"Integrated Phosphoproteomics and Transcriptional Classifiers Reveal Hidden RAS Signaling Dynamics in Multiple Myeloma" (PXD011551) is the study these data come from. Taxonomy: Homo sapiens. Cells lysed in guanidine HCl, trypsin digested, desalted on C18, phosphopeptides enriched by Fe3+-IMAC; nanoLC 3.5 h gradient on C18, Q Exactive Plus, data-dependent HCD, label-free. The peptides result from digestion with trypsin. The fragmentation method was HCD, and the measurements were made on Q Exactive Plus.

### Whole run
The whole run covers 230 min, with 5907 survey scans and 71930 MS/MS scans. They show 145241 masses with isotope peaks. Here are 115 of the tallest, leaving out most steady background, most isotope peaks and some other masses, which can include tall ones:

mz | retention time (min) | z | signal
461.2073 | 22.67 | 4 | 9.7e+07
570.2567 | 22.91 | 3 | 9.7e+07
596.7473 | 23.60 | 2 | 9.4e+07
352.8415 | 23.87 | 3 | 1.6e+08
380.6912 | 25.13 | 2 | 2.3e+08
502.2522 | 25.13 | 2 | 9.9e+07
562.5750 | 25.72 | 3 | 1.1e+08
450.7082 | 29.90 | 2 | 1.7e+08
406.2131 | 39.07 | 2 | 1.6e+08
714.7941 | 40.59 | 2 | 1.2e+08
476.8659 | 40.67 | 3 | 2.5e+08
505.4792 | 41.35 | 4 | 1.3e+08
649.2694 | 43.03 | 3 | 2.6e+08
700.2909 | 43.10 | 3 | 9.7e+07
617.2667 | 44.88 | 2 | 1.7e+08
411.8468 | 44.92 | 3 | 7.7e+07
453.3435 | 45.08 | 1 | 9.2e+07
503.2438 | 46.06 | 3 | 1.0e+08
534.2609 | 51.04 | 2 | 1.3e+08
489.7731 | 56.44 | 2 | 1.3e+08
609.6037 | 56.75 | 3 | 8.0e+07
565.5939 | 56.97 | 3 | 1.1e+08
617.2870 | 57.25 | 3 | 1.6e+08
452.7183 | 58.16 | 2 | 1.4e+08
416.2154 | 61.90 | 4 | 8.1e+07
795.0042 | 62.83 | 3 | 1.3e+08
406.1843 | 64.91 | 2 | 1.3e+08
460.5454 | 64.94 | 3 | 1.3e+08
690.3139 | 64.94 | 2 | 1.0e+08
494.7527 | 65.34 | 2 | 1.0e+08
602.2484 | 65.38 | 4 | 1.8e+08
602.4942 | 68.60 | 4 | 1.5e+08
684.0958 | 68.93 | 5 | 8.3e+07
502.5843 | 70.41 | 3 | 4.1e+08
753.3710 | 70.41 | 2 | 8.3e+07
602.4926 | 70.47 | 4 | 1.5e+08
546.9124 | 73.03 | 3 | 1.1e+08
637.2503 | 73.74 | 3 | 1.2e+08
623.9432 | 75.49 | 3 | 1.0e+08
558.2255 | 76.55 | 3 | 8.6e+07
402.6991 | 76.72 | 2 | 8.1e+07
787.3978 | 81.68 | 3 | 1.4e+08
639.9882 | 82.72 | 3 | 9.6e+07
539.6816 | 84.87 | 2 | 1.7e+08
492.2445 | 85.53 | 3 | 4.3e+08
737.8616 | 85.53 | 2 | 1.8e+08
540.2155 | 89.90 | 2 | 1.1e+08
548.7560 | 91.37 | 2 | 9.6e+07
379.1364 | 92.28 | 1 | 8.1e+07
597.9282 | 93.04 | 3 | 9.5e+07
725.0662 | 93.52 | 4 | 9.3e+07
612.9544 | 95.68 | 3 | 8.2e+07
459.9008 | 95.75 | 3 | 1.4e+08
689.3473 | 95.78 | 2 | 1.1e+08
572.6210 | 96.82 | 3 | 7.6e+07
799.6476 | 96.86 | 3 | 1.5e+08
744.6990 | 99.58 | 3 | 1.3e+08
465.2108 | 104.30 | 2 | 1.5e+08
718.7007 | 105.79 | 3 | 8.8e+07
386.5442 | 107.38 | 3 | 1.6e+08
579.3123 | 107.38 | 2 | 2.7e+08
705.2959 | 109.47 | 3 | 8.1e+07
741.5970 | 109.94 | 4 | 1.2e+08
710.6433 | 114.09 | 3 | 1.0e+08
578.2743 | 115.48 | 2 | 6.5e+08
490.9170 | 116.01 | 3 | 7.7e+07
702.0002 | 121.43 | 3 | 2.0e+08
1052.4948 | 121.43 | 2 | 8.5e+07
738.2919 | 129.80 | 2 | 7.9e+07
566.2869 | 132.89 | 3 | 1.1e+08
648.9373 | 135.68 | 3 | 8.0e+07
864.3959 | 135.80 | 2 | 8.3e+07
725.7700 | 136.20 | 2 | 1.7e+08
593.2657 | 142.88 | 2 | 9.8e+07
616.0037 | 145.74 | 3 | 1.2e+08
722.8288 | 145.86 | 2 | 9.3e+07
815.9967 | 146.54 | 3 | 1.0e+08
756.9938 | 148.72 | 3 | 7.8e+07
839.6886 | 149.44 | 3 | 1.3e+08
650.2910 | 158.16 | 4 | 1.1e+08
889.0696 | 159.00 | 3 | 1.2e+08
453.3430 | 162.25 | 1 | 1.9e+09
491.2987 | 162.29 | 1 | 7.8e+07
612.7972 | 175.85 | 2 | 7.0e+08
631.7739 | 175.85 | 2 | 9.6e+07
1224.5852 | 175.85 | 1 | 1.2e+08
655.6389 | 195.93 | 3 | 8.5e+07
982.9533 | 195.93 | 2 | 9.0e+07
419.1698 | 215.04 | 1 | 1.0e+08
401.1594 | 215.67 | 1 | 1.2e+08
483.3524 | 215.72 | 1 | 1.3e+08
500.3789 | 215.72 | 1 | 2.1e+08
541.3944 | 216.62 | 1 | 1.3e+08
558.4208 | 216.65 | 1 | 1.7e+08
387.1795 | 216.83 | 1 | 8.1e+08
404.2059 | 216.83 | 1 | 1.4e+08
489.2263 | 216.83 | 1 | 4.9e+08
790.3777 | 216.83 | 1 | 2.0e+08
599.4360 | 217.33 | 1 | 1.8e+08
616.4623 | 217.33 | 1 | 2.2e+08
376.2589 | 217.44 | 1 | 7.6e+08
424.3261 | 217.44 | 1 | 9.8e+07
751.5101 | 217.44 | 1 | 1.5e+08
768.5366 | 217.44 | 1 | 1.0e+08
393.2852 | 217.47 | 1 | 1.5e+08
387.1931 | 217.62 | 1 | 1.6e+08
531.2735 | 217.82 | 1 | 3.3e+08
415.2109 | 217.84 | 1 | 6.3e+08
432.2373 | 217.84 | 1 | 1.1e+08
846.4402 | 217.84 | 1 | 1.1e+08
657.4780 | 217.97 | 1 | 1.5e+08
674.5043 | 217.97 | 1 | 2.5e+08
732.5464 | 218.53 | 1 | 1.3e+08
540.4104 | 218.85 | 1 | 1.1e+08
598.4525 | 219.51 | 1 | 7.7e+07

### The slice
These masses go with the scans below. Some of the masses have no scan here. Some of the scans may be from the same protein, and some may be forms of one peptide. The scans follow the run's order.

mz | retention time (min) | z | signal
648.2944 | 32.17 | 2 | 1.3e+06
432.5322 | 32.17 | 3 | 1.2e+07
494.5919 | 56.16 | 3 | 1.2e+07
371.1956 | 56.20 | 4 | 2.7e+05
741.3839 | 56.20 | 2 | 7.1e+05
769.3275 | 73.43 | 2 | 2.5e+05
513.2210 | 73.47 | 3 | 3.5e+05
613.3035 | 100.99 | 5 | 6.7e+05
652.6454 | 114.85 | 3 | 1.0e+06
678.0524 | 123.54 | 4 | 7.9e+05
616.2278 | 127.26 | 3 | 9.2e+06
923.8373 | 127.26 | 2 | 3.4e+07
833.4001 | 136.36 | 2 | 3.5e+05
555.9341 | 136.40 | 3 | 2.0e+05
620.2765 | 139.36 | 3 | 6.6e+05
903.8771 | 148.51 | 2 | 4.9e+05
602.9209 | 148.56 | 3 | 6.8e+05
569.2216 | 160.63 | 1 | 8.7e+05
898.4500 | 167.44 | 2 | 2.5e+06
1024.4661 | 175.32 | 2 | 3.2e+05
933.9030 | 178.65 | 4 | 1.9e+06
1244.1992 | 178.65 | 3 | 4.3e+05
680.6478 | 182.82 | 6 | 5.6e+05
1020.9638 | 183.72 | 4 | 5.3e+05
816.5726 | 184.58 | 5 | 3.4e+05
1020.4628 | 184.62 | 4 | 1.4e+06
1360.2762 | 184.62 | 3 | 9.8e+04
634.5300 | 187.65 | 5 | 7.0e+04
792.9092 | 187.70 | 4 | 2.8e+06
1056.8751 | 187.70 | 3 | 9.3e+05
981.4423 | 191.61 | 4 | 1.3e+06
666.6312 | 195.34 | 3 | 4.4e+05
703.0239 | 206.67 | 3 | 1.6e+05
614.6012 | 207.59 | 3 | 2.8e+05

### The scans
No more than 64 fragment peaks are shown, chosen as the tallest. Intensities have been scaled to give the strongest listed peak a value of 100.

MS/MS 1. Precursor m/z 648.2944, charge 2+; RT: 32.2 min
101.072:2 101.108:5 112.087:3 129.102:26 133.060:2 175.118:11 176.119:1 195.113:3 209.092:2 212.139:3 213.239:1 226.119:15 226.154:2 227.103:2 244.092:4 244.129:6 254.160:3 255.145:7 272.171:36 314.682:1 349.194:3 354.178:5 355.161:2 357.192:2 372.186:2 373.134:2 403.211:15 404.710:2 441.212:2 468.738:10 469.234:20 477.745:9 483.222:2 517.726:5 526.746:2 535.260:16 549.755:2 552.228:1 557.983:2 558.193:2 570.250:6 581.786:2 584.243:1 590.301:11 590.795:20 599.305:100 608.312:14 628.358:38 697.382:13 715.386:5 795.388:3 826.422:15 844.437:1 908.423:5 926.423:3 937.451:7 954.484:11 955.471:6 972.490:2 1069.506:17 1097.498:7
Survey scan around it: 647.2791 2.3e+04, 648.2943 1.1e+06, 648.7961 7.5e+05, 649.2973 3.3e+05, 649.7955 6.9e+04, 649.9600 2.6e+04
Leading candidate: KDQES(+79.97)PKMPR (prob. 99%)
Source protein: Phosphatidylinositol 3,4,5-trisphosphate 5-phosphatase 1 (INPP5D, Q92835)
Fragment ions: y(1) +R = 175.12, y(2) +P = 272.17, y(3) +M = 403.21, y(5) +PK = 628.36, y(5) 2+ = 314.68, y(9) 2+ = 584.24, b(2) +KD = 244.13, b(3) +Q = 372.19, y(2)-H2O = 254.16, y(2)-NH3 = 255.15, y(6)-H3PO4 = 697.38, y(6)-H3PO4 2+ = 349.19, y(7)-H3PO4 = 826.42, y(8)-H3PO4 = 954.48, y(8)-H3PO4 2+ = 477.75, y(8)-H2O 2+ = 517.73, y(9)-H3PO4 = 1069.51, y(9)-H3PO4 2+ = 535.26, b(2)-H2O = 226.12, b(2)-NH3 = 227.10, b(3)-H2O = 354.18, b(3)-NH3 = 355.16, b(4)-H2O = 483.22, b(5)-H3PO4 = 570.25, b(9)-H2O 2+ = 552.23, a(1) = 101.11, p-H3PO4 2+ = 599.31, internal PK = 226.15, internal DQ = 244.09, internal PKM = 357.19, internal DQE = 373.13, imm(Q) = 101.07, imm(R-NH3) = 112.09

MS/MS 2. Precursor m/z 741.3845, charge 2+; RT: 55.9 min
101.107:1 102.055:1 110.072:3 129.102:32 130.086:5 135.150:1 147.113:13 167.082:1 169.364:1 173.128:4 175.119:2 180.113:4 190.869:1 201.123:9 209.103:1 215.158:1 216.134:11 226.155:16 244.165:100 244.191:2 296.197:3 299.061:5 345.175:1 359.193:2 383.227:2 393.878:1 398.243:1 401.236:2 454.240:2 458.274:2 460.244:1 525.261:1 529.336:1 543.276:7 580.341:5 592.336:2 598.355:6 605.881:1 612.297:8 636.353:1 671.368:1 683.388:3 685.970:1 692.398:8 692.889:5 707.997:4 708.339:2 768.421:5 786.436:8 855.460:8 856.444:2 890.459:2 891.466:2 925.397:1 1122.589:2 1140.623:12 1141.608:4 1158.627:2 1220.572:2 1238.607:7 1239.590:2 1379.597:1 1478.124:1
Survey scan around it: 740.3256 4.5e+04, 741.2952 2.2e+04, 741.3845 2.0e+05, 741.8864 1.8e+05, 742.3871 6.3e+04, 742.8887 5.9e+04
Leading candidate: ISLSKS(+79.97)PTKTDPK (prob. 98%)
Source protein: DBIRD complex subunit ZNF326 (ZNF326, Q5BKZ1)
Fragment ions: y(1) +K = 147.11, y(2) +P = 244.17, y(3) +D = 359.19, y(4) +T = 460.24, y(7) +PTK = 786.44, b(2) +IS = 201.12, b(4) +LS = 401.24, b(5) +K = 529.34, b(11) = 1238.61, y(1)-H2O = 129.10, y(1)-NH3 = 130.09, y(2)-H2O = 226.16, y(6)-H2O = 671.37, y(7)-H2O = 768.42, y(8)-H3PO4 = 855.46, y(11)-H3PO4 2+ = 592.34, b(3)-H2O = 296.20, b(4)-H2O = 383.23, b(6)-H3PO4 = 598.36, b(11)-H3PO4 = 1140.62, a(2) = 173.13, p-H3PO4 2+ = 692.40, internal SK = 216.13, internal KTD = 345.18, internal PTKTD = 543.28, imm(K) = 101.11

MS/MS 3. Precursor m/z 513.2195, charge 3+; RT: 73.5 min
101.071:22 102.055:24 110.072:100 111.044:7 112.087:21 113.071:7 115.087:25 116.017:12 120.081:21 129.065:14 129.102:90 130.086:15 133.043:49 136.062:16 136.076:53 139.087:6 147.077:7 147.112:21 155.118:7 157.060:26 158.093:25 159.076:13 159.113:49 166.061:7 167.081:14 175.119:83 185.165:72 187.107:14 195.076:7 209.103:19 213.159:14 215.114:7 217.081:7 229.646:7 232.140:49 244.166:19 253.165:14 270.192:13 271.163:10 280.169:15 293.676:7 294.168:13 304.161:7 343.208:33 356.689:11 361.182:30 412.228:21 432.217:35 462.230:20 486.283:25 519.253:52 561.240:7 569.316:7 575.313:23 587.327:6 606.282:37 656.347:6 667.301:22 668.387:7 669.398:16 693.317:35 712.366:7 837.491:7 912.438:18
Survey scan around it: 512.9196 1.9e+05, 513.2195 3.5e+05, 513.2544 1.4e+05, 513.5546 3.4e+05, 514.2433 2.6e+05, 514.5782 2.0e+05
Leading candidate: LRS(+79.97)FTC(+57.02)SSSAEGR (prob. 90%) or LRSFT(+79.97)C(+57.02)SSSAEGR (prob. 10%)
Source protein: Phosphatidylinositol 3,4,5-trisphosphate 5-phosphatase 1 (INPP5D, Q92835)
Fragment ions under the best match: y(1) +R = 175.12, y(2) +G = 232.14, y(3) +E = 361.18, y(4) +A = 432.22, y(5) +S = 519.25, y(6) +S = 606.28, y(7) +S = 693.32, b(2) +LR = 270.19, y(1)-NH3 = 158.09, y(2)-NH3 = 215.11, b(2)-NH3 = 253.17, b(4)-H3PO4 = 486.28, b(5)-H3PO4 = 587.33, b(5)-H2O = 667.30, b(5)-H3PO4 2+ = 294.17, imm(E) = 102.06, imm(R-NH3) = 112.09, imm(F) = 120.08, imm(C(cam)) = 133.04

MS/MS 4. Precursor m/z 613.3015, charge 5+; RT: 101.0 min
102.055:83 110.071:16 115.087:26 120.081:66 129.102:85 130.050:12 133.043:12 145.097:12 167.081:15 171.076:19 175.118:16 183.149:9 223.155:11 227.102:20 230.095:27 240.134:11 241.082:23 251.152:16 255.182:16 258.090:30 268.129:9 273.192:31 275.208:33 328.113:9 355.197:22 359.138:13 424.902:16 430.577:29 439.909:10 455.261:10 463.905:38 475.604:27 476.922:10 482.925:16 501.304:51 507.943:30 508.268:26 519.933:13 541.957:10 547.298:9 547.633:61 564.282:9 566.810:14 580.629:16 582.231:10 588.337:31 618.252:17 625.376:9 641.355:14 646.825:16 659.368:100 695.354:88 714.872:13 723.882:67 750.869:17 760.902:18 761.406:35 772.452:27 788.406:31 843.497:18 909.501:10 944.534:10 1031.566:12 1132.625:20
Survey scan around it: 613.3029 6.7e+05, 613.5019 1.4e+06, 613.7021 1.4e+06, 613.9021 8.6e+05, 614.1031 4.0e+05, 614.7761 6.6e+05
Leading candidate: no peptide assigned

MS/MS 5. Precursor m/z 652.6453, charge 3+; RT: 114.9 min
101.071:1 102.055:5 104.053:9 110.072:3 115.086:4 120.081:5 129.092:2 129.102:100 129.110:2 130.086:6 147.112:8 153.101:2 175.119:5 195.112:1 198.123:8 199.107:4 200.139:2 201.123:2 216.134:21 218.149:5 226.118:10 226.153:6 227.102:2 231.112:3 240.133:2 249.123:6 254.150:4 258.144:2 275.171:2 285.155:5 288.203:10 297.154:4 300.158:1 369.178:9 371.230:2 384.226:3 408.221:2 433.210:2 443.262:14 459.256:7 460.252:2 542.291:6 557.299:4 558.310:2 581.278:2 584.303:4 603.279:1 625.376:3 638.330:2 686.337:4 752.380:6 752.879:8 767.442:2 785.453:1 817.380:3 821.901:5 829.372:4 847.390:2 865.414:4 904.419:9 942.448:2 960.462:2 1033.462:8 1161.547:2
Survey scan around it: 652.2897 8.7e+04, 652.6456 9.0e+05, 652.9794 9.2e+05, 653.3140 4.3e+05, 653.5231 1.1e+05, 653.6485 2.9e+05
Leading candidate: SKS(+79.97)LADIKESMENPQAK (prob. 98%)
Source protein: Calmodulin-regulated spectrin-associated protein 2 (CAMSAP2, Q08AD1)
Fragment ions: y(1) +K = 147.11, y(2) +A = 218.15, y(4) +PQ = 443.26, y(5) +N = 557.30, y(6) +E = 686.34, y(7) +M = 817.38, y(8) +S = 904.42, y(9) +E = 1033.46, y(10) +K = 1161.55, y(10) 2+ = 581.28, b(2) +SK = 216.13, y(1)-H2O = 129.10, y(1)-NH3 = 130.09, y(2)-H2O = 200.14, y(2)-NH3 = 201.12, y(15)-H3PO4 2+ = 821.90, b(2)-H2O = 198.12, b(2)-NH3 = 199.11, b(3)-H3PO4 = 285.16, b(6)-H3PO4 = 584.30, internal PQA = 297.15, internal IKE = 371.23, imm(Q) = 101.07, imm(E) = 102.06, imm(M) = 104.05

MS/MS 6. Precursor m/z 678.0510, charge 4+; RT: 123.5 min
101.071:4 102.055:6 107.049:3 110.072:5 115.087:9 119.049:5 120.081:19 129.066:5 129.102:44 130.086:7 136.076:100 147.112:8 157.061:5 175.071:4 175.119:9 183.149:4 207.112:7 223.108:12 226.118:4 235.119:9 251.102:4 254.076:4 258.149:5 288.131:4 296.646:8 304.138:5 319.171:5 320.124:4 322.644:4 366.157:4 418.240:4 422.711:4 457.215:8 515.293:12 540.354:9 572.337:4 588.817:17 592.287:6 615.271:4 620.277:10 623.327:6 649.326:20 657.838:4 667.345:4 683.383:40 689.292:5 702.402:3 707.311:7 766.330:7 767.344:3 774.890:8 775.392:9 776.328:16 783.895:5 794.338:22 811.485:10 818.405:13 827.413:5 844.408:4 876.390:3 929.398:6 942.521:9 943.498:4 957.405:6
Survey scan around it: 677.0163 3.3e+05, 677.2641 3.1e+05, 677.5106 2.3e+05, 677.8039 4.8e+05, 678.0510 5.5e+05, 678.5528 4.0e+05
Leading candidate: GRENYSSYSSFSS(+79.97)PHMKPAPVGSR isolated at M+1 (prob. 90%)
Source protein: DBIRD complex subunit ZNF326 (ZNF326, Q5BKZ1)
Fragment ions: y(1) +R = 175.12, y(3) +GS = 319.17, y(4) +V = 418.24, y(5) +P = 515.29, y(5) 2+ = 258.15, y(7) +PA = 683.38, y(8) +K = 811.49, y(9) +M = 942.52, y(11) 2+ +PH = 588.82, y(16) 2+ = 876.39, b(4) = 457.22, b(5) +Y = 620.28, b(6) +S = 707.31, b(7) +S = 794.34, b(8) +Y = 957.41, y(12)-H3PO4 2+ = 623.33, y(15)-H3PO4 2+ = 783.90, y(16)-H3PO4 2+ = 827.41, b(6)-H2O = 689.29, b(7)-H2O = 776.33, b(14)-H3PO4 2+ = 766.33, a(5) = 592.29, internal SS-H2O = 157.06, internal SS = 175.07, internal YS-CO = 223.11, internal PH = 235.12, internal YS = 251.10, internal PHM = 366.16, imm(E) = 102.06, imm(H) = 110.07, imm(F) = 120.08, imm(Y) = 136.08

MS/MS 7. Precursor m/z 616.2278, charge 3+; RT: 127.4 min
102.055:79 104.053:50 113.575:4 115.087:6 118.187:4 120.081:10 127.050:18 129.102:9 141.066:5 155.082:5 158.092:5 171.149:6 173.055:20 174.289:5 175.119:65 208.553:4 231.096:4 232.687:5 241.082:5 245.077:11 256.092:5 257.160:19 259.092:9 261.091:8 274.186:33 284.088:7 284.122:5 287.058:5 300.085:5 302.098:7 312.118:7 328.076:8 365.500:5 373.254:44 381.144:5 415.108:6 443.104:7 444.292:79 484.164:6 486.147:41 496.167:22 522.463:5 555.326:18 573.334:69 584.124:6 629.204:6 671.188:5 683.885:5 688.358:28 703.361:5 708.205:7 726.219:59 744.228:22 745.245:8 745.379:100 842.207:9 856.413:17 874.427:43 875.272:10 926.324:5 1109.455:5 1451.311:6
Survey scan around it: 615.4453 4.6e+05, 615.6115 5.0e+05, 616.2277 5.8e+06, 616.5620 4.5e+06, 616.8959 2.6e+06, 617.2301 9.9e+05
Leading candidate: EEAS(+79.97)DDDMEGDEAVVR (prob. 99%)
Source protein: U5 small nuclear ribonucleoprotein 200 kDa helicase (SNRNP200, O75643)
Fragment ions: y(1) +R = 175.12, y(2) +V = 274.19, y(3) +V = 373.25, y(4) +A = 444.29, y(5) +E = 573.33, y(6) +D = 688.36, y(7) +G = 745.38, y(8) +E = 874.43, b(2) +EE = 259.09, b(7) = 842.21, y(1)-NH3 = 158.09, y(2)-NH3 = 257.16, y(5)-H2O = 555.33, y(8)-H2O = 856.41, b(2)-H2O = 241.08, b(3)-H2O = 312.12, b(6)-H3PO4 = 629.20, b(7)-H3PO4 = 744.23, b(8)-H3PO4 = 875.27, a(1) = 102.06, a(2) = 231.10, internal GD = 173.06, internal DE = 245.08, internal ME = 261.09, internal EGD-H2O = 284.09, internal EGD = 302.10, imm(M) = 104.05

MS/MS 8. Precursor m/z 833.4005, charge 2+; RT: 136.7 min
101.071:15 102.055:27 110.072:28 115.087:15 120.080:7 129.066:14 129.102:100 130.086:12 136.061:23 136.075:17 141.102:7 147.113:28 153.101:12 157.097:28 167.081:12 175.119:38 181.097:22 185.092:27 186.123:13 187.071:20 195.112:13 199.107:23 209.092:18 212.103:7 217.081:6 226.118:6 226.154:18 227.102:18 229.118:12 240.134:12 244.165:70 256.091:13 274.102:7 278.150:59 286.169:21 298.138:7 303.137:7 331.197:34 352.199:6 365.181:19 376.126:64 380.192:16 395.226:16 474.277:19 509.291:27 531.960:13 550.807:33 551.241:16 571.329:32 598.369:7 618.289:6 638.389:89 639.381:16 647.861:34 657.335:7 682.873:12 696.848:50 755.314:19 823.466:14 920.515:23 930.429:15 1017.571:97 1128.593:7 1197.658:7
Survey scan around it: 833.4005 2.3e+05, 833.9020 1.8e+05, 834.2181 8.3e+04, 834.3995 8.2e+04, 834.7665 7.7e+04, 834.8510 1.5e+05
Leading candidate: GESPPT(+79.97)PPGQPPISPK (prob. 99%)
Source protein: Phosphatidylinositol 3,4,5-trisphosphate 5-phosphatase 1 (INPP5D, Q92835)
Fragment ions: y(1) +K = 147.11, y(2) +P = 244.17, y(3) +S = 331.20, y(6) +PPI = 638.39, y(8) +GQ = 823.47, y(9) +P = 920.52, y(10) +P = 1017.57, y(10) 2+ = 509.29, y(13) 2+ +PPT(+79.97) = 696.85, b(2) +GE = 187.07, b(3) +S = 274.10, y(1)-H2O = 129.10, y(1)-NH3 = 130.09, y(2)-H2O = 226.15, y(11)-H3PO4 2+ = 550.81, y(12)-H3PO4 = 1197.66, y(13)-H3PO4 2+ = 647.86, b(3)-H2O = 256.09, b(6)-H3PO4 = 551.24, b(10)-H3PO4 = 930.43, internal PPT(+79.97) = 376.13, internal PPGQ = 380.19, internal PPIS = 395.23, imm(Q) = 101.07, imm(E) = 102.06

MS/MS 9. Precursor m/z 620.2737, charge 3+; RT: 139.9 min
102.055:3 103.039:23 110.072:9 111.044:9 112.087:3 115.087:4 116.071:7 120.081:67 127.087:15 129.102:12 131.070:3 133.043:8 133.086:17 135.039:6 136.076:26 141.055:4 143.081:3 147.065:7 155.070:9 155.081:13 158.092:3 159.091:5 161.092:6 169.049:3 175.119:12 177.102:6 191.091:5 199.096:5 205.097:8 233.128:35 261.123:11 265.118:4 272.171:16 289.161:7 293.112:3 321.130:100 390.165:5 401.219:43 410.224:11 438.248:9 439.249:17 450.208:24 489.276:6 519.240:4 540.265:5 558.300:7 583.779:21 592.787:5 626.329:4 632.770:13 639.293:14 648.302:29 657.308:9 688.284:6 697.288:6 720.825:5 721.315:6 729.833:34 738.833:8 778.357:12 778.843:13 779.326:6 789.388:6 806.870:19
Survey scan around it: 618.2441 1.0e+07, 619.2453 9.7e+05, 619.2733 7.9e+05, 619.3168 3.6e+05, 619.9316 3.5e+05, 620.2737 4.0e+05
Leading candidate: FGPYESYDSRS(+79.97)SLGGR isolated at M+1 (prob. 50%) or FGPYESYDS(+79.97)RSSLGGR isolated at M+1 (prob. 30%) or FGPYESYDSRSS(+79.97)LGGR isolated at M+1 (prob. 10%)
Source protein: DBIRD complex subunit ZNF326 (ZNF326, Q5BKZ1)
Fragment ions under the best match: y(1) +R = 175.12, y(3) +GG = 289.16, y(5) +SL = 489.28, y(8) 2+ +SRS(+79.97) = 450.21, y(11) 2+ +SYD = 632.77, y(12) 2+ +E = 697.29, b(2) +FG = 205.10, y(1)-NH3 = 158.09, y(6)-H3PO4 = 558.30, y(8)-H3PO4 2+ = 401.22, y(10)-H3PO4 2+ = 540.27, y(11)-H3PO4 2+ = 583.78, y(12)-H3PO4 2+ = 648.30, y(12)-H2O 2+ = 688.28, y(13)-H3PO4 2+ = 729.83, y(14)-H3PO4 2+ = 778.36, y(15)-H3PO4 2+ = 806.87, a(2) = 177.10, internal GP-CO = 127.09, internal GP = 155.08, internal PY-CO = 233.13, internal PY = 261.12, internal YE-CO = 265.12, internal YE = 293.11, internal PYE = 390.17, imm(E) = 102.06, imm(R-NH3) = 112.09, imm(F) = 120.08, imm(Y) = 136.08

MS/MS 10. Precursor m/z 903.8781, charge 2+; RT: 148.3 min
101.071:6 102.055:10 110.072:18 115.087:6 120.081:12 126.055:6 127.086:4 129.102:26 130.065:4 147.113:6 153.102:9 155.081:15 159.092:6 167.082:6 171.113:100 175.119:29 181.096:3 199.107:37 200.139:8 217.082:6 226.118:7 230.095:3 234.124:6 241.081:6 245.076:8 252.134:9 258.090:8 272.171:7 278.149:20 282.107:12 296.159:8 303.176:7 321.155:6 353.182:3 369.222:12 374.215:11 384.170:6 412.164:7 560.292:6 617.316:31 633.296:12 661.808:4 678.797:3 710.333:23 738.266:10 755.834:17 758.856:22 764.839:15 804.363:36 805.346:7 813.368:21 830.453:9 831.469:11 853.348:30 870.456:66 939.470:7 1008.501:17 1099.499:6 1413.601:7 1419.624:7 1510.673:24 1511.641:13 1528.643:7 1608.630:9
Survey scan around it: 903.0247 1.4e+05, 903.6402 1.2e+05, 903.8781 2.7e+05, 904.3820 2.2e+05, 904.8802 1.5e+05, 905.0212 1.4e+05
Leading candidate: TPPGPC(+57.02)C(+57.02)S(+79.97)PGVGWAQR (prob. 99%)
Source protein: Cytoplasmic tRNA 2-thiolation protein 2 (CTU2, Q2VPK5)
Fragment ions: y(1) +R = 175.12, y(2) +Q = 303.18, y(3) +A = 374.22, y(4) +W = 560.29, y(5) +G = 617.32, y(8) +PGV = 870.46, y(14) = 1608.63, y(15) 2+ +P = 853.35, b(2) +TP = 199.11, b(3) +P = 296.16, b(4) +G = 353.18, y(9)-H3PO4 = 939.47, y(10)-H3PO4 = 1099.50, y(12)-H3PO4 2+ = 678.80, y(13)-H3PO4 = 1413.60, y(14)-H3PO4 = 1510.67, y(14)-H3PO4 2+ = 755.83, y(15)-H3PO4 2+ = 804.36, b(2)-H2O = 181.10, b(3)-H2O = 278.15, a(2) = 171.11, internal PG-CO = 127.09, internal PG = 155.08, internal PC(+57.02)-CO = 230.10, internal PPG = 252.13, internal PC(+57.02) = 258.09, internal PGPC(+57.02) = 412.16, imm(Q) = 101.07, imm(W) = 159.09

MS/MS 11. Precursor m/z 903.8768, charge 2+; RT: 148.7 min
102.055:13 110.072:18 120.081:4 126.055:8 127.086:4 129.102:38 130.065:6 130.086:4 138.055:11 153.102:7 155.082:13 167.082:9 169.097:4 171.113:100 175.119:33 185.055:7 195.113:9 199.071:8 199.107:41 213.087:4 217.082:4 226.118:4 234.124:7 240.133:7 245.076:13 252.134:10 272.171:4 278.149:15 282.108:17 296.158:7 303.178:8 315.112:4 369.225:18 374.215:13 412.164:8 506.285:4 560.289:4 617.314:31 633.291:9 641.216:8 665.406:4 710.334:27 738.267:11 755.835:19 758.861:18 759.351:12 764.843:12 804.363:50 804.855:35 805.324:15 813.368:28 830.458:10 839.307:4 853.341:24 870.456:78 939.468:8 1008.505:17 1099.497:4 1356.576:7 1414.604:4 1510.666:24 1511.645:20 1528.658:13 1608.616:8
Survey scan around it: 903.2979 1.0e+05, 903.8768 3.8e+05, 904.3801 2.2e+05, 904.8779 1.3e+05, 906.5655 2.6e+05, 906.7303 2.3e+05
Same precursor as scan 10 and at about the same time. The peaks in common include that scan's y(1), y(2), y(3), y(4), y(5), y(8), y(14) and y(15) 2+.
Leading candidate: TPPGPC(+57.02)C(+57.02)S(+79.97)PGVGWAQR (prob. 99%)
Source protein: Cytoplasmic tRNA 2-thiolation protein 2 (CTU2, Q2VPK5)
Fragment ions: y(1) +R = 175.12, y(2) +Q = 303.18, y(3) +A = 374.22, y(4) +W = 560.29, y(5) +G = 617.31, y(8) +PGV = 870.46, y(14) = 1608.62, y(15) 2+ +P = 853.34, b(2) +TP = 199.11, b(3) +P = 296.16, y(9)-H3PO4 = 939.47, y(10)-H3PO4 = 1099.50, y(12)-H3PO4 = 1356.58, y(14)-H3PO4 = 1510.67, y(14)-H3PO4 2+ = 755.84, y(15)-H3PO4 2+ = 804.36, b(3)-H2O = 278.15, b(8)-H3PO4 = 839.31, a(2) = 171.11, internal PG-CO = 127.09, internal PG = 155.08, internal PP = 195.11, internal PPG = 252.13, internal GPC(+57.02) = 315.11, internal PGPC(+57.02) = 412.16

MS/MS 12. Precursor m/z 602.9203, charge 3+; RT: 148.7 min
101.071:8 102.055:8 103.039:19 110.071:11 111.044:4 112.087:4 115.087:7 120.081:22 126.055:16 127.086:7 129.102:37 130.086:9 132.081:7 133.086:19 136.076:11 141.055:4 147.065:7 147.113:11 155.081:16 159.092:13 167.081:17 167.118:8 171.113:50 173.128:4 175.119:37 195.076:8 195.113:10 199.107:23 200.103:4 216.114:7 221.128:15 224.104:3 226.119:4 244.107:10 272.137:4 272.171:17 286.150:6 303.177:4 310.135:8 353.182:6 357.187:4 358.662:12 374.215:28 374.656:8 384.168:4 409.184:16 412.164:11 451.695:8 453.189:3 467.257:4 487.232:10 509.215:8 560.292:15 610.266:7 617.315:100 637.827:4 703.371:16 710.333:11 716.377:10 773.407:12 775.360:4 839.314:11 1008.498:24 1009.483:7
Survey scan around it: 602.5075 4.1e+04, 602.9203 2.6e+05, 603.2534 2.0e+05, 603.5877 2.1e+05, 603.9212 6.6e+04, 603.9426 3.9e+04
Same neutral mass as scan 11, in a different charge state and at about the same time. The peaks in common include that scan's b(2), y(1), y(2), y(3), y(4) and y(5).
Leading candidate: TPPGPC(+57.02)C(+57.02)S(+79.97)PGVGWAQR (prob. 99%)
Source protein: Cytoplasmic tRNA 2-thiolation protein 2 (CTU2, Q2VPK5)
Fragment ions: y(1) +R = 175.12, y(2) +Q = 303.18, y(3) +A = 374.22, y(4) +W = 560.29, y(5) +G = 617.32, y(6) +V = 716.38, y(7) +G = 773.41, b(2) +TP = 199.11, b(4) +PG = 353.18, b(6) +PC(+57.02) = 610.27, y(2)-NH3 = 286.15, y(3)-NH3 = 357.19, y(4)-NH3 2+ = 272.14, b(8)-H3PO4 = 839.31, a(2) = 171.11, internal PG-CO = 127.09, internal PG = 155.08, internal PP-CO = 167.12, internal PP = 195.11, internal AQ = 200.10, internal GW-CO = 216.11, internal GW = 244.11, internal PGPC(+57.02) = 412.16, internal PPGPC(+57.02) = 509.22, imm(Q) = 101.07, imm(R-NH3) = 112.09, imm(W) = 159.09

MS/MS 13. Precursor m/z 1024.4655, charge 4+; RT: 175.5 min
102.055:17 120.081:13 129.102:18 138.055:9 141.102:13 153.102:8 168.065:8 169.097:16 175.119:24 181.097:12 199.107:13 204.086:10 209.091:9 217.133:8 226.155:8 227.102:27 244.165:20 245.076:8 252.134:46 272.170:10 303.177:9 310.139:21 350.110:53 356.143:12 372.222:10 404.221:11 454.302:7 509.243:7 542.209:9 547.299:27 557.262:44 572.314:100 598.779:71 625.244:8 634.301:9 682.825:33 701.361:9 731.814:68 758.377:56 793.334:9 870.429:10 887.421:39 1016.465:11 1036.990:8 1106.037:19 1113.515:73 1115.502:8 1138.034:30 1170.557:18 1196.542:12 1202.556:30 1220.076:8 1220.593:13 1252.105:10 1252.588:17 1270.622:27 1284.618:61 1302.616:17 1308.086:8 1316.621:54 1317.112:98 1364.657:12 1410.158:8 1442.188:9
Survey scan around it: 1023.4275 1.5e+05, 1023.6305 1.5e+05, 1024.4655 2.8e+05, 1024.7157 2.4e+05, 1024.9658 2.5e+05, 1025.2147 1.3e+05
Leading candidate: RYVEPPEM(+15.99)IGPMRPEQFSDEVEPAT(+79.97)PEEGEPATQR (prob. 80%) or RYVEPPEMIGPM(+15.99)RPEQFSDEVEPAT(+79.97)PEEGEPATQR (prob. 10%)
Source protein: G antigen 13 (GAGE13, Q4V321) (or a close relative)
Fragment ions under the best match: y(1) +R = 175.12, y(2) +Q = 303.18, y(3) +T = 404.22, y(5) +PA = 572.31, y(6) +E = 701.36, y(7) +G = 758.38, y(8) +E = 887.42, y(9) +E = 1016.47, y(10) +P = 1113.52, y(10) 2+ = 557.26, y(13) 2+ +PAT(+79.97) = 731.81, b(21) 2+ = 1252.59, b(22) 2+ +E = 1317.11, y(11)-H3PO4 = 1196.54, y(11)-H3PO4 2+ = 598.78, y(13)-H3PO4 2+ = 682.83, b(10)-H2O = 1170.56, b(22)-H2O 2+ = 1308.09, internal PA-CO = 141.10, internal PA = 169.10, internal EP-CO = 199.11, internal EP-H2O = 209.09, internal EP = 227.10, internal DE = 245.08, internal PAT(+79.97) = 350.11, internal PEE = 356.14, internal PEEGE = 542.21, imm(E) = 102.06, imm(F) = 120.08

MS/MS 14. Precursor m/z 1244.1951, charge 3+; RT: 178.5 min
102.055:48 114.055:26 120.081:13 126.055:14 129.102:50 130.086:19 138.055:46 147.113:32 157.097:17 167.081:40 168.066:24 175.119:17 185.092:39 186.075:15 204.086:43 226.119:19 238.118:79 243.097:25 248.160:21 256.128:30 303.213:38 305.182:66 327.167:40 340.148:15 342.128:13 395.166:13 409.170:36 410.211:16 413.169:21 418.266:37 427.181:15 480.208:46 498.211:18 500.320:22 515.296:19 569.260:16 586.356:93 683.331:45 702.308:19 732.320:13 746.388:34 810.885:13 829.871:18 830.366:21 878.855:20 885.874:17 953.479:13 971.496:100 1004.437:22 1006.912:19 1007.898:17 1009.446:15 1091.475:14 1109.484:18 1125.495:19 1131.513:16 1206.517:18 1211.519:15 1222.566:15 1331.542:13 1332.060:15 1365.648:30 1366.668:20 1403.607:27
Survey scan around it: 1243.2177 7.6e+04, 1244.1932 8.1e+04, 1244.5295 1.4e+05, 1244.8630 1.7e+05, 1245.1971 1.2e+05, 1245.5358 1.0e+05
Leading candidate: AEPSAATQSHS(+79.97)ISSSSFGAEPSAPGGGGS(+79.97)PGAC(+57.02)PALGTK (prob. 25%) or AEPSAATQSHSIS(+79.97)SSSFGAEPSAPGGGGS(+79.97)PGAC(+57.02)PALGTK (prob. 15%) or AEPSAAT(+79.97)QSHSISSSSFGAEPSAPGGGGS(+79.97)PGAC(+57.02)PALGTK (prob. 10%) or AEPS(+79.97)AATQSHSISSSSFGAEPSAPGGGGS(+79.97)PGAC(+57.02)PALGTK (prob. 10%)
Source protein: Reticulon-3 (RTN3, O95197), if the peptide is right
Fragment ions under the best match: y(1) +K = 147.11, y(2) +T = 248.16, y(3) +G = 305.18, y(4) +L = 418.27, y(6) +PA = 586.36, y(7) +C(+57.02) = 746.39, y(10) +PGA = 971.50, y(16) 2+ = 732.32, b(20) 2+ = 1006.91, b(25) 2+ = 1211.52, y(1)-H2O = 129.10, y(1)-NH3 = 130.09, y(10)-H2O = 953.48, y(16)-H3PO4 = 1365.65, y(16)-H3PO4 2+ = 683.33, y(19)-H3PO4 2+ = 810.89, internal APG = 226.12, internal PSA-H2O = 238.12, internal PSA = 256.13, internal PSAA = 327.17, internal SSSF = 409.17, imm(E) = 102.06, imm(F) = 120.08

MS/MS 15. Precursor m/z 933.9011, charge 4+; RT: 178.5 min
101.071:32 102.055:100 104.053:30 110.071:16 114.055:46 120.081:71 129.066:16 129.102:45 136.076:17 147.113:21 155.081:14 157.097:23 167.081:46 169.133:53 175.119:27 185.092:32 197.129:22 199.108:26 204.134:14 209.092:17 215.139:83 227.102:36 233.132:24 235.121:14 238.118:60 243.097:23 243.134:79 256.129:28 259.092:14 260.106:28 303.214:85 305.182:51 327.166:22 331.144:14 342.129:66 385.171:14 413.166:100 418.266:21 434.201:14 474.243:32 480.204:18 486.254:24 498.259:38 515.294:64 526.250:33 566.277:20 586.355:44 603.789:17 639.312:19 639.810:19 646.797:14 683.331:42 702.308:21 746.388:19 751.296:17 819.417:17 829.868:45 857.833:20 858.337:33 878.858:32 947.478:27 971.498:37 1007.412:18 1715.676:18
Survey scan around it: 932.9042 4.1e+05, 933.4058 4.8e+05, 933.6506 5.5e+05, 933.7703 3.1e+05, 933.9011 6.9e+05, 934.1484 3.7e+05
Leading candidate: AEPSAATQSHS(+79.97)ISSSSFGAEPSAPGGGGS(+79.97)PGAC(+57.02)PALGTK isolated at M+2 (prob. 10%) or AEPSAAT(+79.97)QSHSISSSSFGAEPSAPGGGGS(+79.97)PGAC(+57.02)PALGTK isolated at M+2 (prob. 10%) or AEPSAATQS(+79.97)HSISSSSFGAEPSAPGGGGS(+79.97)PGAC(+57.02)PALGTK isolated at M+2 (prob. 5%) or AEPSAATQSHSIS(+79.97)SSSFGAEPSAPGGGGS(+79.97)PGAC(+57.02)PALGTK isolated at M+2 (prob. 5%)
Source protein: Reticulon-3 (RTN3, O95197), if the peptide is right
Fragment ions under the best match: y(1) +K = 147.11, y(3) +GT = 305.18, y(4) +L = 418.27, y(6) +PA = 586.36, y(7) +C(+57.02) = 746.39, y(10) +PGA = 971.50, y(10) 2+ = 486.25, b(4) = 385.17, y(1)-H2O = 129.10, y(16)-H3PO4 2+ = 683.33, imm(Q) = 101.07, imm(E) = 102.06, imm(H) = 110.07, imm(F) = 120.08

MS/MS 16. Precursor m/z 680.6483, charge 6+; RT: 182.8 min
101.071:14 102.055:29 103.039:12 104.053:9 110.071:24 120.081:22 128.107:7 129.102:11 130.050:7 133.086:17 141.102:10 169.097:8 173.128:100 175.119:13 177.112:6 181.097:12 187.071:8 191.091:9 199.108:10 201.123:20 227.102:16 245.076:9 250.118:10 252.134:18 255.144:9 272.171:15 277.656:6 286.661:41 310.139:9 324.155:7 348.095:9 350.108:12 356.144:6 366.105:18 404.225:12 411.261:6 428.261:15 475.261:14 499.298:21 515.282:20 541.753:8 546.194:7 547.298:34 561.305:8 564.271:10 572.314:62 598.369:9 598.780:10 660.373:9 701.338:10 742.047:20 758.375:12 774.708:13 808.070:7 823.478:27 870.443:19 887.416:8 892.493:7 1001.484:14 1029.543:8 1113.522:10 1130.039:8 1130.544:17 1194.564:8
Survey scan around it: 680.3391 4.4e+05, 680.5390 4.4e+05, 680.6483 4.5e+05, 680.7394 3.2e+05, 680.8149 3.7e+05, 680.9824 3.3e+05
Leading candidate: RYVQPPEMIGPMRPEQFSDEVEPAT(+79.97)PEEGEPATQR isolated at M+1 (prob. 90%)
Source protein: G antigen 12G (GAGE12G, P0CL81) (or a close relative)
Fragment ions: y(1) +R = 175.12, y(3) +TQ = 404.23, y(4) +A = 475.26, y(5) +P = 572.31, y(5) 2+ = 286.66, y(7) +GE = 758.38, y(8) +E = 887.42, y(10) +PE = 1113.52, b(4) = 547.30, b(7) +PPE = 870.44, b(8) +M = 1001.48, b(19) 2+ = 1130.04, b(20) 2+ +E = 1194.56, y(5)-H2O 2+ = 277.66, y(11)-H3PO4 2+ = 598.78, internal PPE = 324.16, internal PAT(+79.97) = 350.11, internal PEE = 356.14, imm(Q) = 101.07, imm(E) = 102.06, imm(M) = 104.05, imm(F) = 120.08, b(19) 2+ iso1 = 1130.54

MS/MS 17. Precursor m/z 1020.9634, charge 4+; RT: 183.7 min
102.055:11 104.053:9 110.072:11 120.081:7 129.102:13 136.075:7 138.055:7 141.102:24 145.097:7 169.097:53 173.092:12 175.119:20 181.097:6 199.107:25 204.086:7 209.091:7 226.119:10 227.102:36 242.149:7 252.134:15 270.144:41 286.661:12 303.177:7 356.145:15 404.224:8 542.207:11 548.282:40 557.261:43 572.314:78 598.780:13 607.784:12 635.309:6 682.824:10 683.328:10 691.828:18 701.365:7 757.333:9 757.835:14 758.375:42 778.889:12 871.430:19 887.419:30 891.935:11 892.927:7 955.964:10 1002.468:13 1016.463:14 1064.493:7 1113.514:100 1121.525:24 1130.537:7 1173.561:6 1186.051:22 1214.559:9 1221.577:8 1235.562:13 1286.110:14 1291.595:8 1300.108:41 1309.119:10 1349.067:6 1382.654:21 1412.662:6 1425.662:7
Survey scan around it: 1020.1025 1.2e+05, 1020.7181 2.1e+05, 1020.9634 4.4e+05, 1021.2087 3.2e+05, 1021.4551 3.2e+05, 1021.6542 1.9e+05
Leading candidate: RYVEPPEMIGPMRPEQFS(+79.97)DEVEPATPEEGEPATQR isolated at M+2 (prob. 99%)
Source protein: G antigen 13 (GAGE13, Q4V321) (or a close relative)
Fragment ions: y(1) +R = 175.12, y(2) +Q = 303.18, y(3) +T = 404.22, y(5) +PA = 572.31, y(5) 2+ = 286.66, y(7) +GE = 758.38, y(8) +E = 887.42, y(9) +E = 1016.46, y(10) +P = 1113.51, y(10) 2+ = 557.26, y(11) +T = 1214.56, y(11) 2+ = 607.78, y(13) +PA = 1382.65, y(13) 2+ = 691.83, b(4) = 548.28, b(7) +PPE = 871.43, b(8) +M = 1002.47, b(13) 2+ = 778.89, b(15) 2+ +PE = 891.94, b(16) 2+ +Q = 955.96, y(11)-H2O 2+ = 598.78, y(13)-H2O 2+ = 682.82, b(19)-H3PO4 2+ = 1121.53, b(20)-H3PO4 2+ = 1186.05, b(22)-H3PO4 2+ = 1300.11, internal PA-CO = 141.10, internal AT-CO = 145.10, internal PA = 169.10, internal AT = 173.09, internal TP-H2O = 181.10, internal TP = 199.11, internal EP-H2O = 209.09, internal EP = 227.10, internal PAT-H2O = 252.13, internal PAT = 270.14, internal PEE = 356.15, internal PEEGE = 542.21, imm(E) = 102.06, imm(M) = 104.05, imm(F) = 120.08, imm(Y) = 136.08, y(13)-H2O 2+ iso1 = 683.33

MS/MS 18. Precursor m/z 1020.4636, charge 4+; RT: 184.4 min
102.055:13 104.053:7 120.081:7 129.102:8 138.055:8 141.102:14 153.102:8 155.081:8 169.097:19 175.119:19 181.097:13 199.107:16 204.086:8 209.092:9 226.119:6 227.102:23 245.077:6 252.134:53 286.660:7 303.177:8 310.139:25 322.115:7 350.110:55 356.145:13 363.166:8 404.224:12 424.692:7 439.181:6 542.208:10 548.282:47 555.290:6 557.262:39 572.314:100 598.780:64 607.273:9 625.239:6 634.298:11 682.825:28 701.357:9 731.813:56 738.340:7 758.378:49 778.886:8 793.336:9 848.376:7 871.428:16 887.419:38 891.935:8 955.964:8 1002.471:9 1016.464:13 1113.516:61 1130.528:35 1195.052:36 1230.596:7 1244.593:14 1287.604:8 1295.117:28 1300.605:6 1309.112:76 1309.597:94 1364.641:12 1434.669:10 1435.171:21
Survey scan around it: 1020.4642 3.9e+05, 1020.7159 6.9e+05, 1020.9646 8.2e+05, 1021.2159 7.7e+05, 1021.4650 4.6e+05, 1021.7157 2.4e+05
Leading candidate: RYVEPPEMIGPMRPEQFSDEVEPAT(+79.97)PEEGEPATQR (prob. 99%)
Source protein: G antigen 13 (GAGE13, Q4V321) (or a close relative)
Fragment ions: y(1) +R = 175.12, y(2) +Q = 303.18, y(3) +T = 404.22, y(5) +PA = 572.31, y(5) 2+ = 286.66, y(6) +E = 701.36, y(7) +G = 758.38, y(8) +E = 887.42, y(9) +E = 1016.46, y(10) +P = 1113.52, y(10) 2+ = 557.26, y(13) 2+ +PAT(+79.97) = 731.81, b(4) = 548.28, b(7) +PPE = 871.43, b(8) +M = 1002.47, b(13) 2+ = 778.89, b(15) 2+ +PE = 891.94, b(16) 2+ +Q = 955.96, b(19) 2+ +FSD = 1130.53, b(20) 2+ +E = 1195.05, b(21) 2+ +V = 1244.59, b(22) 2+ +E = 1309.11, y(5)-NH3 = 555.29, y(11)-H3PO4 2+ = 598.78, y(12)-H3PO4 2+ = 634.30, y(13)-H3PO4 = 1364.64, y(13)-H3PO4 2+ = 682.83, b(25)-H3PO4 2+ = 1434.67, internal PA-CO = 141.10, internal GP = 155.08, internal PA = 169.10, internal EP-CO = 199.11, internal EP-H2O = 209.09, internal EP = 227.10, internal DE = 245.08, internal PAT(+79.97) = 350.11, internal PEE = 356.15, internal QFS = 363.17, internal PEEGE = 542.21, imm(E) = 102.06, imm(M) = 104.05, imm(F) = 120.08, b(25)-H3PO4 2+ iso1 = 1435.17

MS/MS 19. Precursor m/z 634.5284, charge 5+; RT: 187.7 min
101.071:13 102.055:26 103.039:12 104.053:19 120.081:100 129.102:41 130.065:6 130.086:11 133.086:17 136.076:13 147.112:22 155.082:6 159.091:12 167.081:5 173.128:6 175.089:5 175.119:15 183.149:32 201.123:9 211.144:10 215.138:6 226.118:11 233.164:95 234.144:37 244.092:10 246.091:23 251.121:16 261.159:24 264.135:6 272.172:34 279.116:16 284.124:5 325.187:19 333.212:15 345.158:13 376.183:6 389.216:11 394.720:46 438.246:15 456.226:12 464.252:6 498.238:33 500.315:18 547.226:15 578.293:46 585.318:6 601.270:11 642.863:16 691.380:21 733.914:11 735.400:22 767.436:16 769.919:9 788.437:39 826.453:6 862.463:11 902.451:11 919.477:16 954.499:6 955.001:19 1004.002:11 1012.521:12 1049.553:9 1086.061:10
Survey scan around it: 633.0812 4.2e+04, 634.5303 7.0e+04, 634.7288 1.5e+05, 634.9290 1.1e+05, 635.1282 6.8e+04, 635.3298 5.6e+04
Leading candidate: LFDQQLS(+79.97)PGLRPRPQVPGEANPINMVSK (prob. 90%)
Source protein: Phosphatidylinositol 3,4,5-trisphosphate 5-phosphatase 1 (INPP5D, Q92835)
Fragment ions: y(1) +K = 147.11, y(2) +S = 234.14, y(3) +V = 333.21, y(4) +M = 464.25, y(5) +N = 578.29, y(6) +I = 691.38, y(7) +P = 788.44, y(7) 2+ = 394.72, b(2) +LF = 261.16, b(3) +D = 376.18, b(24) 3+ = 902.45, y(1)-H2O = 129.10, y(1)-NH3 = 130.09, b(19)-H3PO4 2+ = 1049.55, a(2) = 233.16, internal PG = 155.08, internal PI-CO = 183.15, internal PI = 211.14, internal PQ = 226.12, internal DQ = 244.09, internal NM = 246.09, internal PGE = 284.12, internal PQV = 325.19, internal NMV = 345.16, internal PINM = 456.23, imm(Q) = 101.07, imm(E) = 102.06, imm(M) = 104.05, imm(F) = 120.08

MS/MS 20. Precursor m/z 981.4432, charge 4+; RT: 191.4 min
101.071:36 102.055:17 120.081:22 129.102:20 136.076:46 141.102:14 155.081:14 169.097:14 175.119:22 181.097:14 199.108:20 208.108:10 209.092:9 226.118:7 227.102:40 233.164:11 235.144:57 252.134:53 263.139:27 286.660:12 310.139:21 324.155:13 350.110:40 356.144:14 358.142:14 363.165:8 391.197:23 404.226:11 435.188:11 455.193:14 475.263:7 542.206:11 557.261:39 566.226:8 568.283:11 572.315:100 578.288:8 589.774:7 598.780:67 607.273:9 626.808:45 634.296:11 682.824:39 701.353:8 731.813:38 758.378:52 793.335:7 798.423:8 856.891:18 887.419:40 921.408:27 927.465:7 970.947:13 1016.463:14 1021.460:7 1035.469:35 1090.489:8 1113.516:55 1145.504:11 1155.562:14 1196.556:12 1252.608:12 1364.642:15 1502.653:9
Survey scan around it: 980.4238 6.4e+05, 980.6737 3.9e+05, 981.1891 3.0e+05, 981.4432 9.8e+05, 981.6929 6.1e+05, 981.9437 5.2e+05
Leading candidate: YVQPPEMIGPMRPEQFSDEVEPAT(+79.97)PEEGEPATQR isolated at M+1 (prob. 85%)
Source protein: G antigen 12G (GAGE12G, P0CL81) (or a close relative)
Fragment ions: y(1) +R = 175.12, y(3) +TQ = 404.23, y(4) +A = 475.26, y(5) +P = 572.32, y(5) 2+ = 286.66, y(6) +E = 701.35, y(7) +G = 758.38, y(8) +E = 887.42, y(9) +E = 1016.46, y(10) +P = 1113.52, y(10) 2+ = 557.26, y(13) 2+ +PAT(+79.97) = 731.81, y(30) 3+ = 1145.50, b(2) +YV = 263.14, b(3) +Q = 391.20, y(11)-H3PO4 = 1196.56, y(11)-H3PO4 2+ = 598.78, y(12)-H3PO4 2+ = 634.30, y(13)-H3PO4 = 1364.64, y(13)-H3PO4 2+ = 682.82, a(2) = 235.14, internal PA-CO = 141.10, internal GP = 155.08, internal PA = 169.10, internal PE-CO = 199.11, internal PE-H2O = 209.09, internal QP = 226.12, internal PE = 227.10, internal PPE = 324.16, internal PAT(+79.97) = 350.11, internal PEE = 356.14, internal PEM = 358.14, internal QFS = 363.17, internal PPEM = 455.19, internal PEEGE = 542.21, internal PPEMI = 568.28, imm(Q) = 101.07, imm(E) = 102.06, imm(F) = 120.08, imm(Y) = 136.08

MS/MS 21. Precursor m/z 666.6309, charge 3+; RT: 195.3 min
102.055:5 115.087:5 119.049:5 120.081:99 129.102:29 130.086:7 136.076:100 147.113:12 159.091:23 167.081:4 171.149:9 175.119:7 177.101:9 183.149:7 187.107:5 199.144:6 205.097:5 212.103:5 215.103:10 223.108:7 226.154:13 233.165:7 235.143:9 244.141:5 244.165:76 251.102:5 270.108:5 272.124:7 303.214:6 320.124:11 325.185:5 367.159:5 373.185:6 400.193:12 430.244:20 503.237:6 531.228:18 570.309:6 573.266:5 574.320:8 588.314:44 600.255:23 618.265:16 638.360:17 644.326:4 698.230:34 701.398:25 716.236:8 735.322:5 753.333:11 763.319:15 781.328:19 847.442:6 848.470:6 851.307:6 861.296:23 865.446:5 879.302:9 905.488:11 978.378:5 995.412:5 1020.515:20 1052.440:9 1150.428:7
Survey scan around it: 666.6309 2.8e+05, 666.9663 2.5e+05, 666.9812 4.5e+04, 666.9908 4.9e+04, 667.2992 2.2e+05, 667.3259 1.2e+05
Leading candidate: RSSS(+79.97)MSYVDGFIGTWPK (prob. 50%) or RSS(+79.97)SMSYVDGFIGTWPK (prob. 45%) or RS(+79.97)SSMSYVDGFIGTWPK (prob. 5%)
Source protein: Calmodulin-regulated spectrin-associated protein 2 (CAMSAP2, Q08AD1)
Fragment ions under the best match: y(1) +K = 147.11, y(2) +P = 244.17, y(3) +W = 430.24, y(5) +GT = 588.31, y(6) +I = 701.40, y(7) +F = 848.47, y(8) +G = 905.49, y(9) +D = 1020.52, b(2) +RS = 244.14, b(6) = 716.24, b(7) +Y = 879.30, b(8) +V = 978.38, b(10) +DG = 1150.43, y(1)-H2O = 129.10, y(1)-NH3 = 130.09, y(2)-H2O = 226.15, y(5)-H2O = 570.31, b(4)-H3PO4 = 400.19, b(5)-H3PO4 = 531.23, b(6)-H3PO4 = 618.27, b(6)-H2O = 698.23, b(7)-H3PO4 = 781.33, b(7)-H2O = 861.30, b(9)-H3PO4 = 995.41, b(10)-H3PO4 = 1052.44, b(11)-H3PO4 2+ = 600.26, a(7) = 851.31, internal GF-CO = 177.10, internal VD-CO = 187.11, internal GF = 205.10, internal VD = 215.10, internal SY-CO = 223.11, internal SY = 251.10, internal VDG = 272.12, internal DGF = 320.12, imm(F) = 120.08, imm(Y) = 136.08, imm(W) = 159.09

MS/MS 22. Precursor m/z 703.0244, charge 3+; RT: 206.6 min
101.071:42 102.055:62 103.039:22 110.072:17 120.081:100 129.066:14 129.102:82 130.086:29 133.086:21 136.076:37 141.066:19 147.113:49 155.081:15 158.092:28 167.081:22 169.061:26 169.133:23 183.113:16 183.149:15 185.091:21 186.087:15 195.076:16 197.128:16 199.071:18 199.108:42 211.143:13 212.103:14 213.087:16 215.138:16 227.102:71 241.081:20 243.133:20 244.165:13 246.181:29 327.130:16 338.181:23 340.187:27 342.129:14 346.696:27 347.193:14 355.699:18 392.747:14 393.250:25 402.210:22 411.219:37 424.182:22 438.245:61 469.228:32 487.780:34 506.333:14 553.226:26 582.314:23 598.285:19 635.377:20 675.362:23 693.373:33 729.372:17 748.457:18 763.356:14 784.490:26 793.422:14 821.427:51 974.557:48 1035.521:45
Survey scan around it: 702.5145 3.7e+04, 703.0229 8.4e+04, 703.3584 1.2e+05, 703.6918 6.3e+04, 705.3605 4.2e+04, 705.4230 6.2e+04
Leading candidate: (+42.01)-S(+79.97)GLRPGTQVDPEIELFVK (prob. 95%)
Source protein: Chloride intracellular channel protein 2 (CLIC2, O15247)
Fragment ions: y(1) +K = 147.11, y(2) +V = 246.18, y(3) +F = 393.25, y(3) 2+ = 197.13, y(4) +L = 506.33, y(5) +E = 635.38, y(6) +I = 748.46, y(8) +PE = 974.56, y(8) 2+ = 487.78, y(1)-H2O = 129.10, y(1)-NH3 = 130.09, y(13)-NH3 2+ = 729.37, b(2)-H3PO4 = 169.06, b(4)-H3PO4 = 438.25, b(7)-H3PO4 = 693.37, b(8)-H3PO4 = 821.43, b(8)-H3PO4 2+ = 411.22, b(10)-H3PO4 = 1035.52, internal PEI = 340.19, internal DPE = 342.13, internal PEIE = 469.23, internal PEIEL = 582.31, internal PGTQVD = 598.29, imm(Q) = 101.07, imm(E) = 102.06, imm(F) = 120.08

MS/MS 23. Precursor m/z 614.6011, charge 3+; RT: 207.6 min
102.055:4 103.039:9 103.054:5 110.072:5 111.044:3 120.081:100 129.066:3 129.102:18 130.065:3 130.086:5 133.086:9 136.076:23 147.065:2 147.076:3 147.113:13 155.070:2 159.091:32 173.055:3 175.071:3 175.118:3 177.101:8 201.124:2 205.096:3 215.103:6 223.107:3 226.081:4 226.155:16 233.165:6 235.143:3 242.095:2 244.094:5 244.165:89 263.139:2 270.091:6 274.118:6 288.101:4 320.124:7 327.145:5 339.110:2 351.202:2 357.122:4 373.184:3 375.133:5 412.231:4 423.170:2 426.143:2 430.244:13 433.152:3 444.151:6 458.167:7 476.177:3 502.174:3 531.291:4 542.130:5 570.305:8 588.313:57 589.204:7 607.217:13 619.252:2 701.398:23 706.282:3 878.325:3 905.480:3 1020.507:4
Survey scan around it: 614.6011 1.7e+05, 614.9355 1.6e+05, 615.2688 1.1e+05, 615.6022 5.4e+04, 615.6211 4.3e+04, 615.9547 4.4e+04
Leading candidate: SSS(+79.97)MSYVDGFIGTWPK (prob. 70%) or SSSMS(+79.97)YVDGFIGTWPK (prob. 15%) or SS(+79.97)SMSYVDGFIGTWPK (prob. 5%) or S(+79.97)SSMSYVDGFIGTWPK (prob. 5%)
Source protein: Calmodulin-regulated spectrin-associated protein 2 (CAMSAP2, Q08AD1)
Fragment ions under the best match: y(1) +K = 147.11, y(2) +P = 244.17, y(3) +W = 430.24, y(4) +T = 531.29, y(5) +G = 588.31, y(6) +I = 701.40, y(6) 2+ = 351.20, y(8) +GF = 905.48, y(9) +D = 1020.51, b(2) +SS = 175.07, y(1)-H2O = 129.10, y(1)-NH3 = 130.09, y(2)-H2O = 226.16, y(3)-H2O = 412.23, y(5)-H2O = 570.31, b(3)-H3PO4 = 244.09, b(4)-H3PO4 = 375.13, b(5)-H2O = 542.13, a(2) = 147.08, internal DG = 173.06, internal GF-CO = 177.10, internal GF = 205.10, internal VD = 215.10, internal YV-CO = 235.14, internal YV = 263.14, internal DGF = 320.12, imm(F) = 120.08, imm(Y) = 136.08, imm(W) = 159.09

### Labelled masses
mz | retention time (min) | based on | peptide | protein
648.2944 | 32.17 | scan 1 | KDQES(+79.97)PKMPR | INPP5D
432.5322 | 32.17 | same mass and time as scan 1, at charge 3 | KDQES(+79.97)PKMPR | INPP5D
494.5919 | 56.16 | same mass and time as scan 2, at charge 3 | ISLSKS(+79.97)PTKTDPK | ZNF326
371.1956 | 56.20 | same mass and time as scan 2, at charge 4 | ISLSKS(+79.97)PTKTDPK | ZNF326
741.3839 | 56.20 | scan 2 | ISLSKS(+79.97)PTKTDPK | ZNF326
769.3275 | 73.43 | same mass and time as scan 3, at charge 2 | LRS(+79.97)FTC(+57.02)SSSAEGR (site uncertain) | INPP5D
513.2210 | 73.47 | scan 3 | LRS(+79.97)FTC(+57.02)SSSAEGR (site uncertain) | INPP5D
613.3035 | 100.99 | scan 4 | unlabelled | -
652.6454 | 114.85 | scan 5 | SKS(+79.97)LADIKESMENPQAK | CAMSAP2
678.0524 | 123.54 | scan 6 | GRENYSSYSSFSS(+79.97)PHMKPAPVGSR isolated at M+1 | ZNF326
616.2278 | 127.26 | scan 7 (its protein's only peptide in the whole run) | EEAS(+79.97)DDDMEGDEAVVR | SNRNP200 (rests on one peptide)
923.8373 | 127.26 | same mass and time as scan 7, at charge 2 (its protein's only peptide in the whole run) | EEAS(+79.97)DDDMEGDEAVVR | SNRNP200 (rests on one peptide)
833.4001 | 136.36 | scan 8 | GESPPT(+79.97)PPGQPPISPK | INPP5D
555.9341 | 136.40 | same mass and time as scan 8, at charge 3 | GESPPT(+79.97)PPGQPPISPK | INPP5D
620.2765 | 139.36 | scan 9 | FGPYESYDSRS(+79.97)SLGGR isolated at M+1 (site uncertain) | ZNF326
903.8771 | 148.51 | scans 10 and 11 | TPPGPC(+57.02)C(+57.02)S(+79.97)PGVGWAQR | CTU2
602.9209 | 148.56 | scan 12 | TPPGPC(+57.02)C(+57.02)S(+79.97)PGVGWAQR | CTU2
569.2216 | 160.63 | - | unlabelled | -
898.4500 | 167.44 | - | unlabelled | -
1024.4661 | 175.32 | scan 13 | RYVEPPEM(+15.99)IGPMRPEQFSDEVEPAT(+79.97)PEEGEPATQR (site uncertain) | GAGE13 (or a close relative)
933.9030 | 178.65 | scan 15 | AEPSAATQSHS(+79.97)ISSSSFGAEPSAPGGGGS(+79.97)PGAC(+57.02)PALGTK isolated at M+2 (only a guess) | RTN3, if the peptide is right
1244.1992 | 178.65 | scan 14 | AEPSAATQSHS(+79.97)ISSSSFGAEPSAPGGGGS(+79.97)PGAC(+57.02)PALGTK (only a guess) | RTN3, if the peptide is right
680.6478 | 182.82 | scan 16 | RYVQPPEMIGPMRPEQFSDEVEPAT(+79.97)PEEGEPATQR isolated at M+1 | GAGE12G (or a close relative)
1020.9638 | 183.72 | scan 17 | RYVEPPEMIGPMRPEQFS(+79.97)DEVEPATPEEGEPATQR isolated at M+2 | GAGE13 (or a close relative)
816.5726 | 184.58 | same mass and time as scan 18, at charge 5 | RYVEPPEMIGPMRPEQFSDEVEPAT(+79.97)PEEGEPATQR | GAGE13 (or a close relative)
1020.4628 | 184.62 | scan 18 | RYVEPPEMIGPMRPEQFSDEVEPAT(+79.97)PEEGEPATQR | GAGE13 (or a close relative)
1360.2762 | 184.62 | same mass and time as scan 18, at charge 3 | RYVEPPEMIGPMRPEQFSDEVEPAT(+79.97)PEEGEPATQR | GAGE13 (or a close relative)
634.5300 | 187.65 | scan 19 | LFDQQLS(+79.97)PGLRPRPQVPGEANPINMVSK | INPP5D
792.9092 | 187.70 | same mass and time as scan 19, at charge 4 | LFDQQLS(+79.97)PGLRPRPQVPGEANPINMVSK | INPP5D
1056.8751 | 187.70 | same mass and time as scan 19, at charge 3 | LFDQQLS(+79.97)PGLRPRPQVPGEANPINMVSK | INPP5D
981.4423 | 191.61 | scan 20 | YVQPPEMIGPMRPEQFSDEVEPAT(+79.97)PEEGEPATQR isolated at M+1 | GAGE12G (or a close relative)
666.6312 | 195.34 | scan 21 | RSSS(+79.97)MSYVDGFIGTWPK (site uncertain) | CAMSAP2
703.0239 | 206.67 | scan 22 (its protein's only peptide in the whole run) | (+42.01)-S(+79.97)GLRPGTQVDPEIELFVK | CLIC2 (rests on one peptide)
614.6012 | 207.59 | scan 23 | SSS(+79.97)MSYVDGFIGTWPK (site uncertain) | CAMSAP2

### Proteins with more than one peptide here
- Scans 1, 3, 8 and 19: 4 peptides of Phosphatidylinositol 3,4,5-trisphosphate 5-phosphatase 1 (INPP5D, Q92835). These scans cover residues 237-264, 958-973, 1035-1044 and 1083-1095 of its 1189 residues.
- Scans 2, 6 and 9: 3 peptides of DBIRD complex subunit ZNF326 (ZNF326, Q5BKZ1). These scans cover residues 71-86, 150-173 and 265-277 of its 582 residues.
- Scans 5, 21 and 23: 3 peptides of Calmodulin-regulated spectrin-associated protein 2 (CAMSAP2, Q08AD1). These scans cover residues 413-429 and 842-858 of its 1489 residues.
- Scans 16 and 20: 2 peptides of G antigen 12G (GAGE12G, P0CL81). These scans cover residues 16-50 of its 117 residues. Each could also come from a close relative.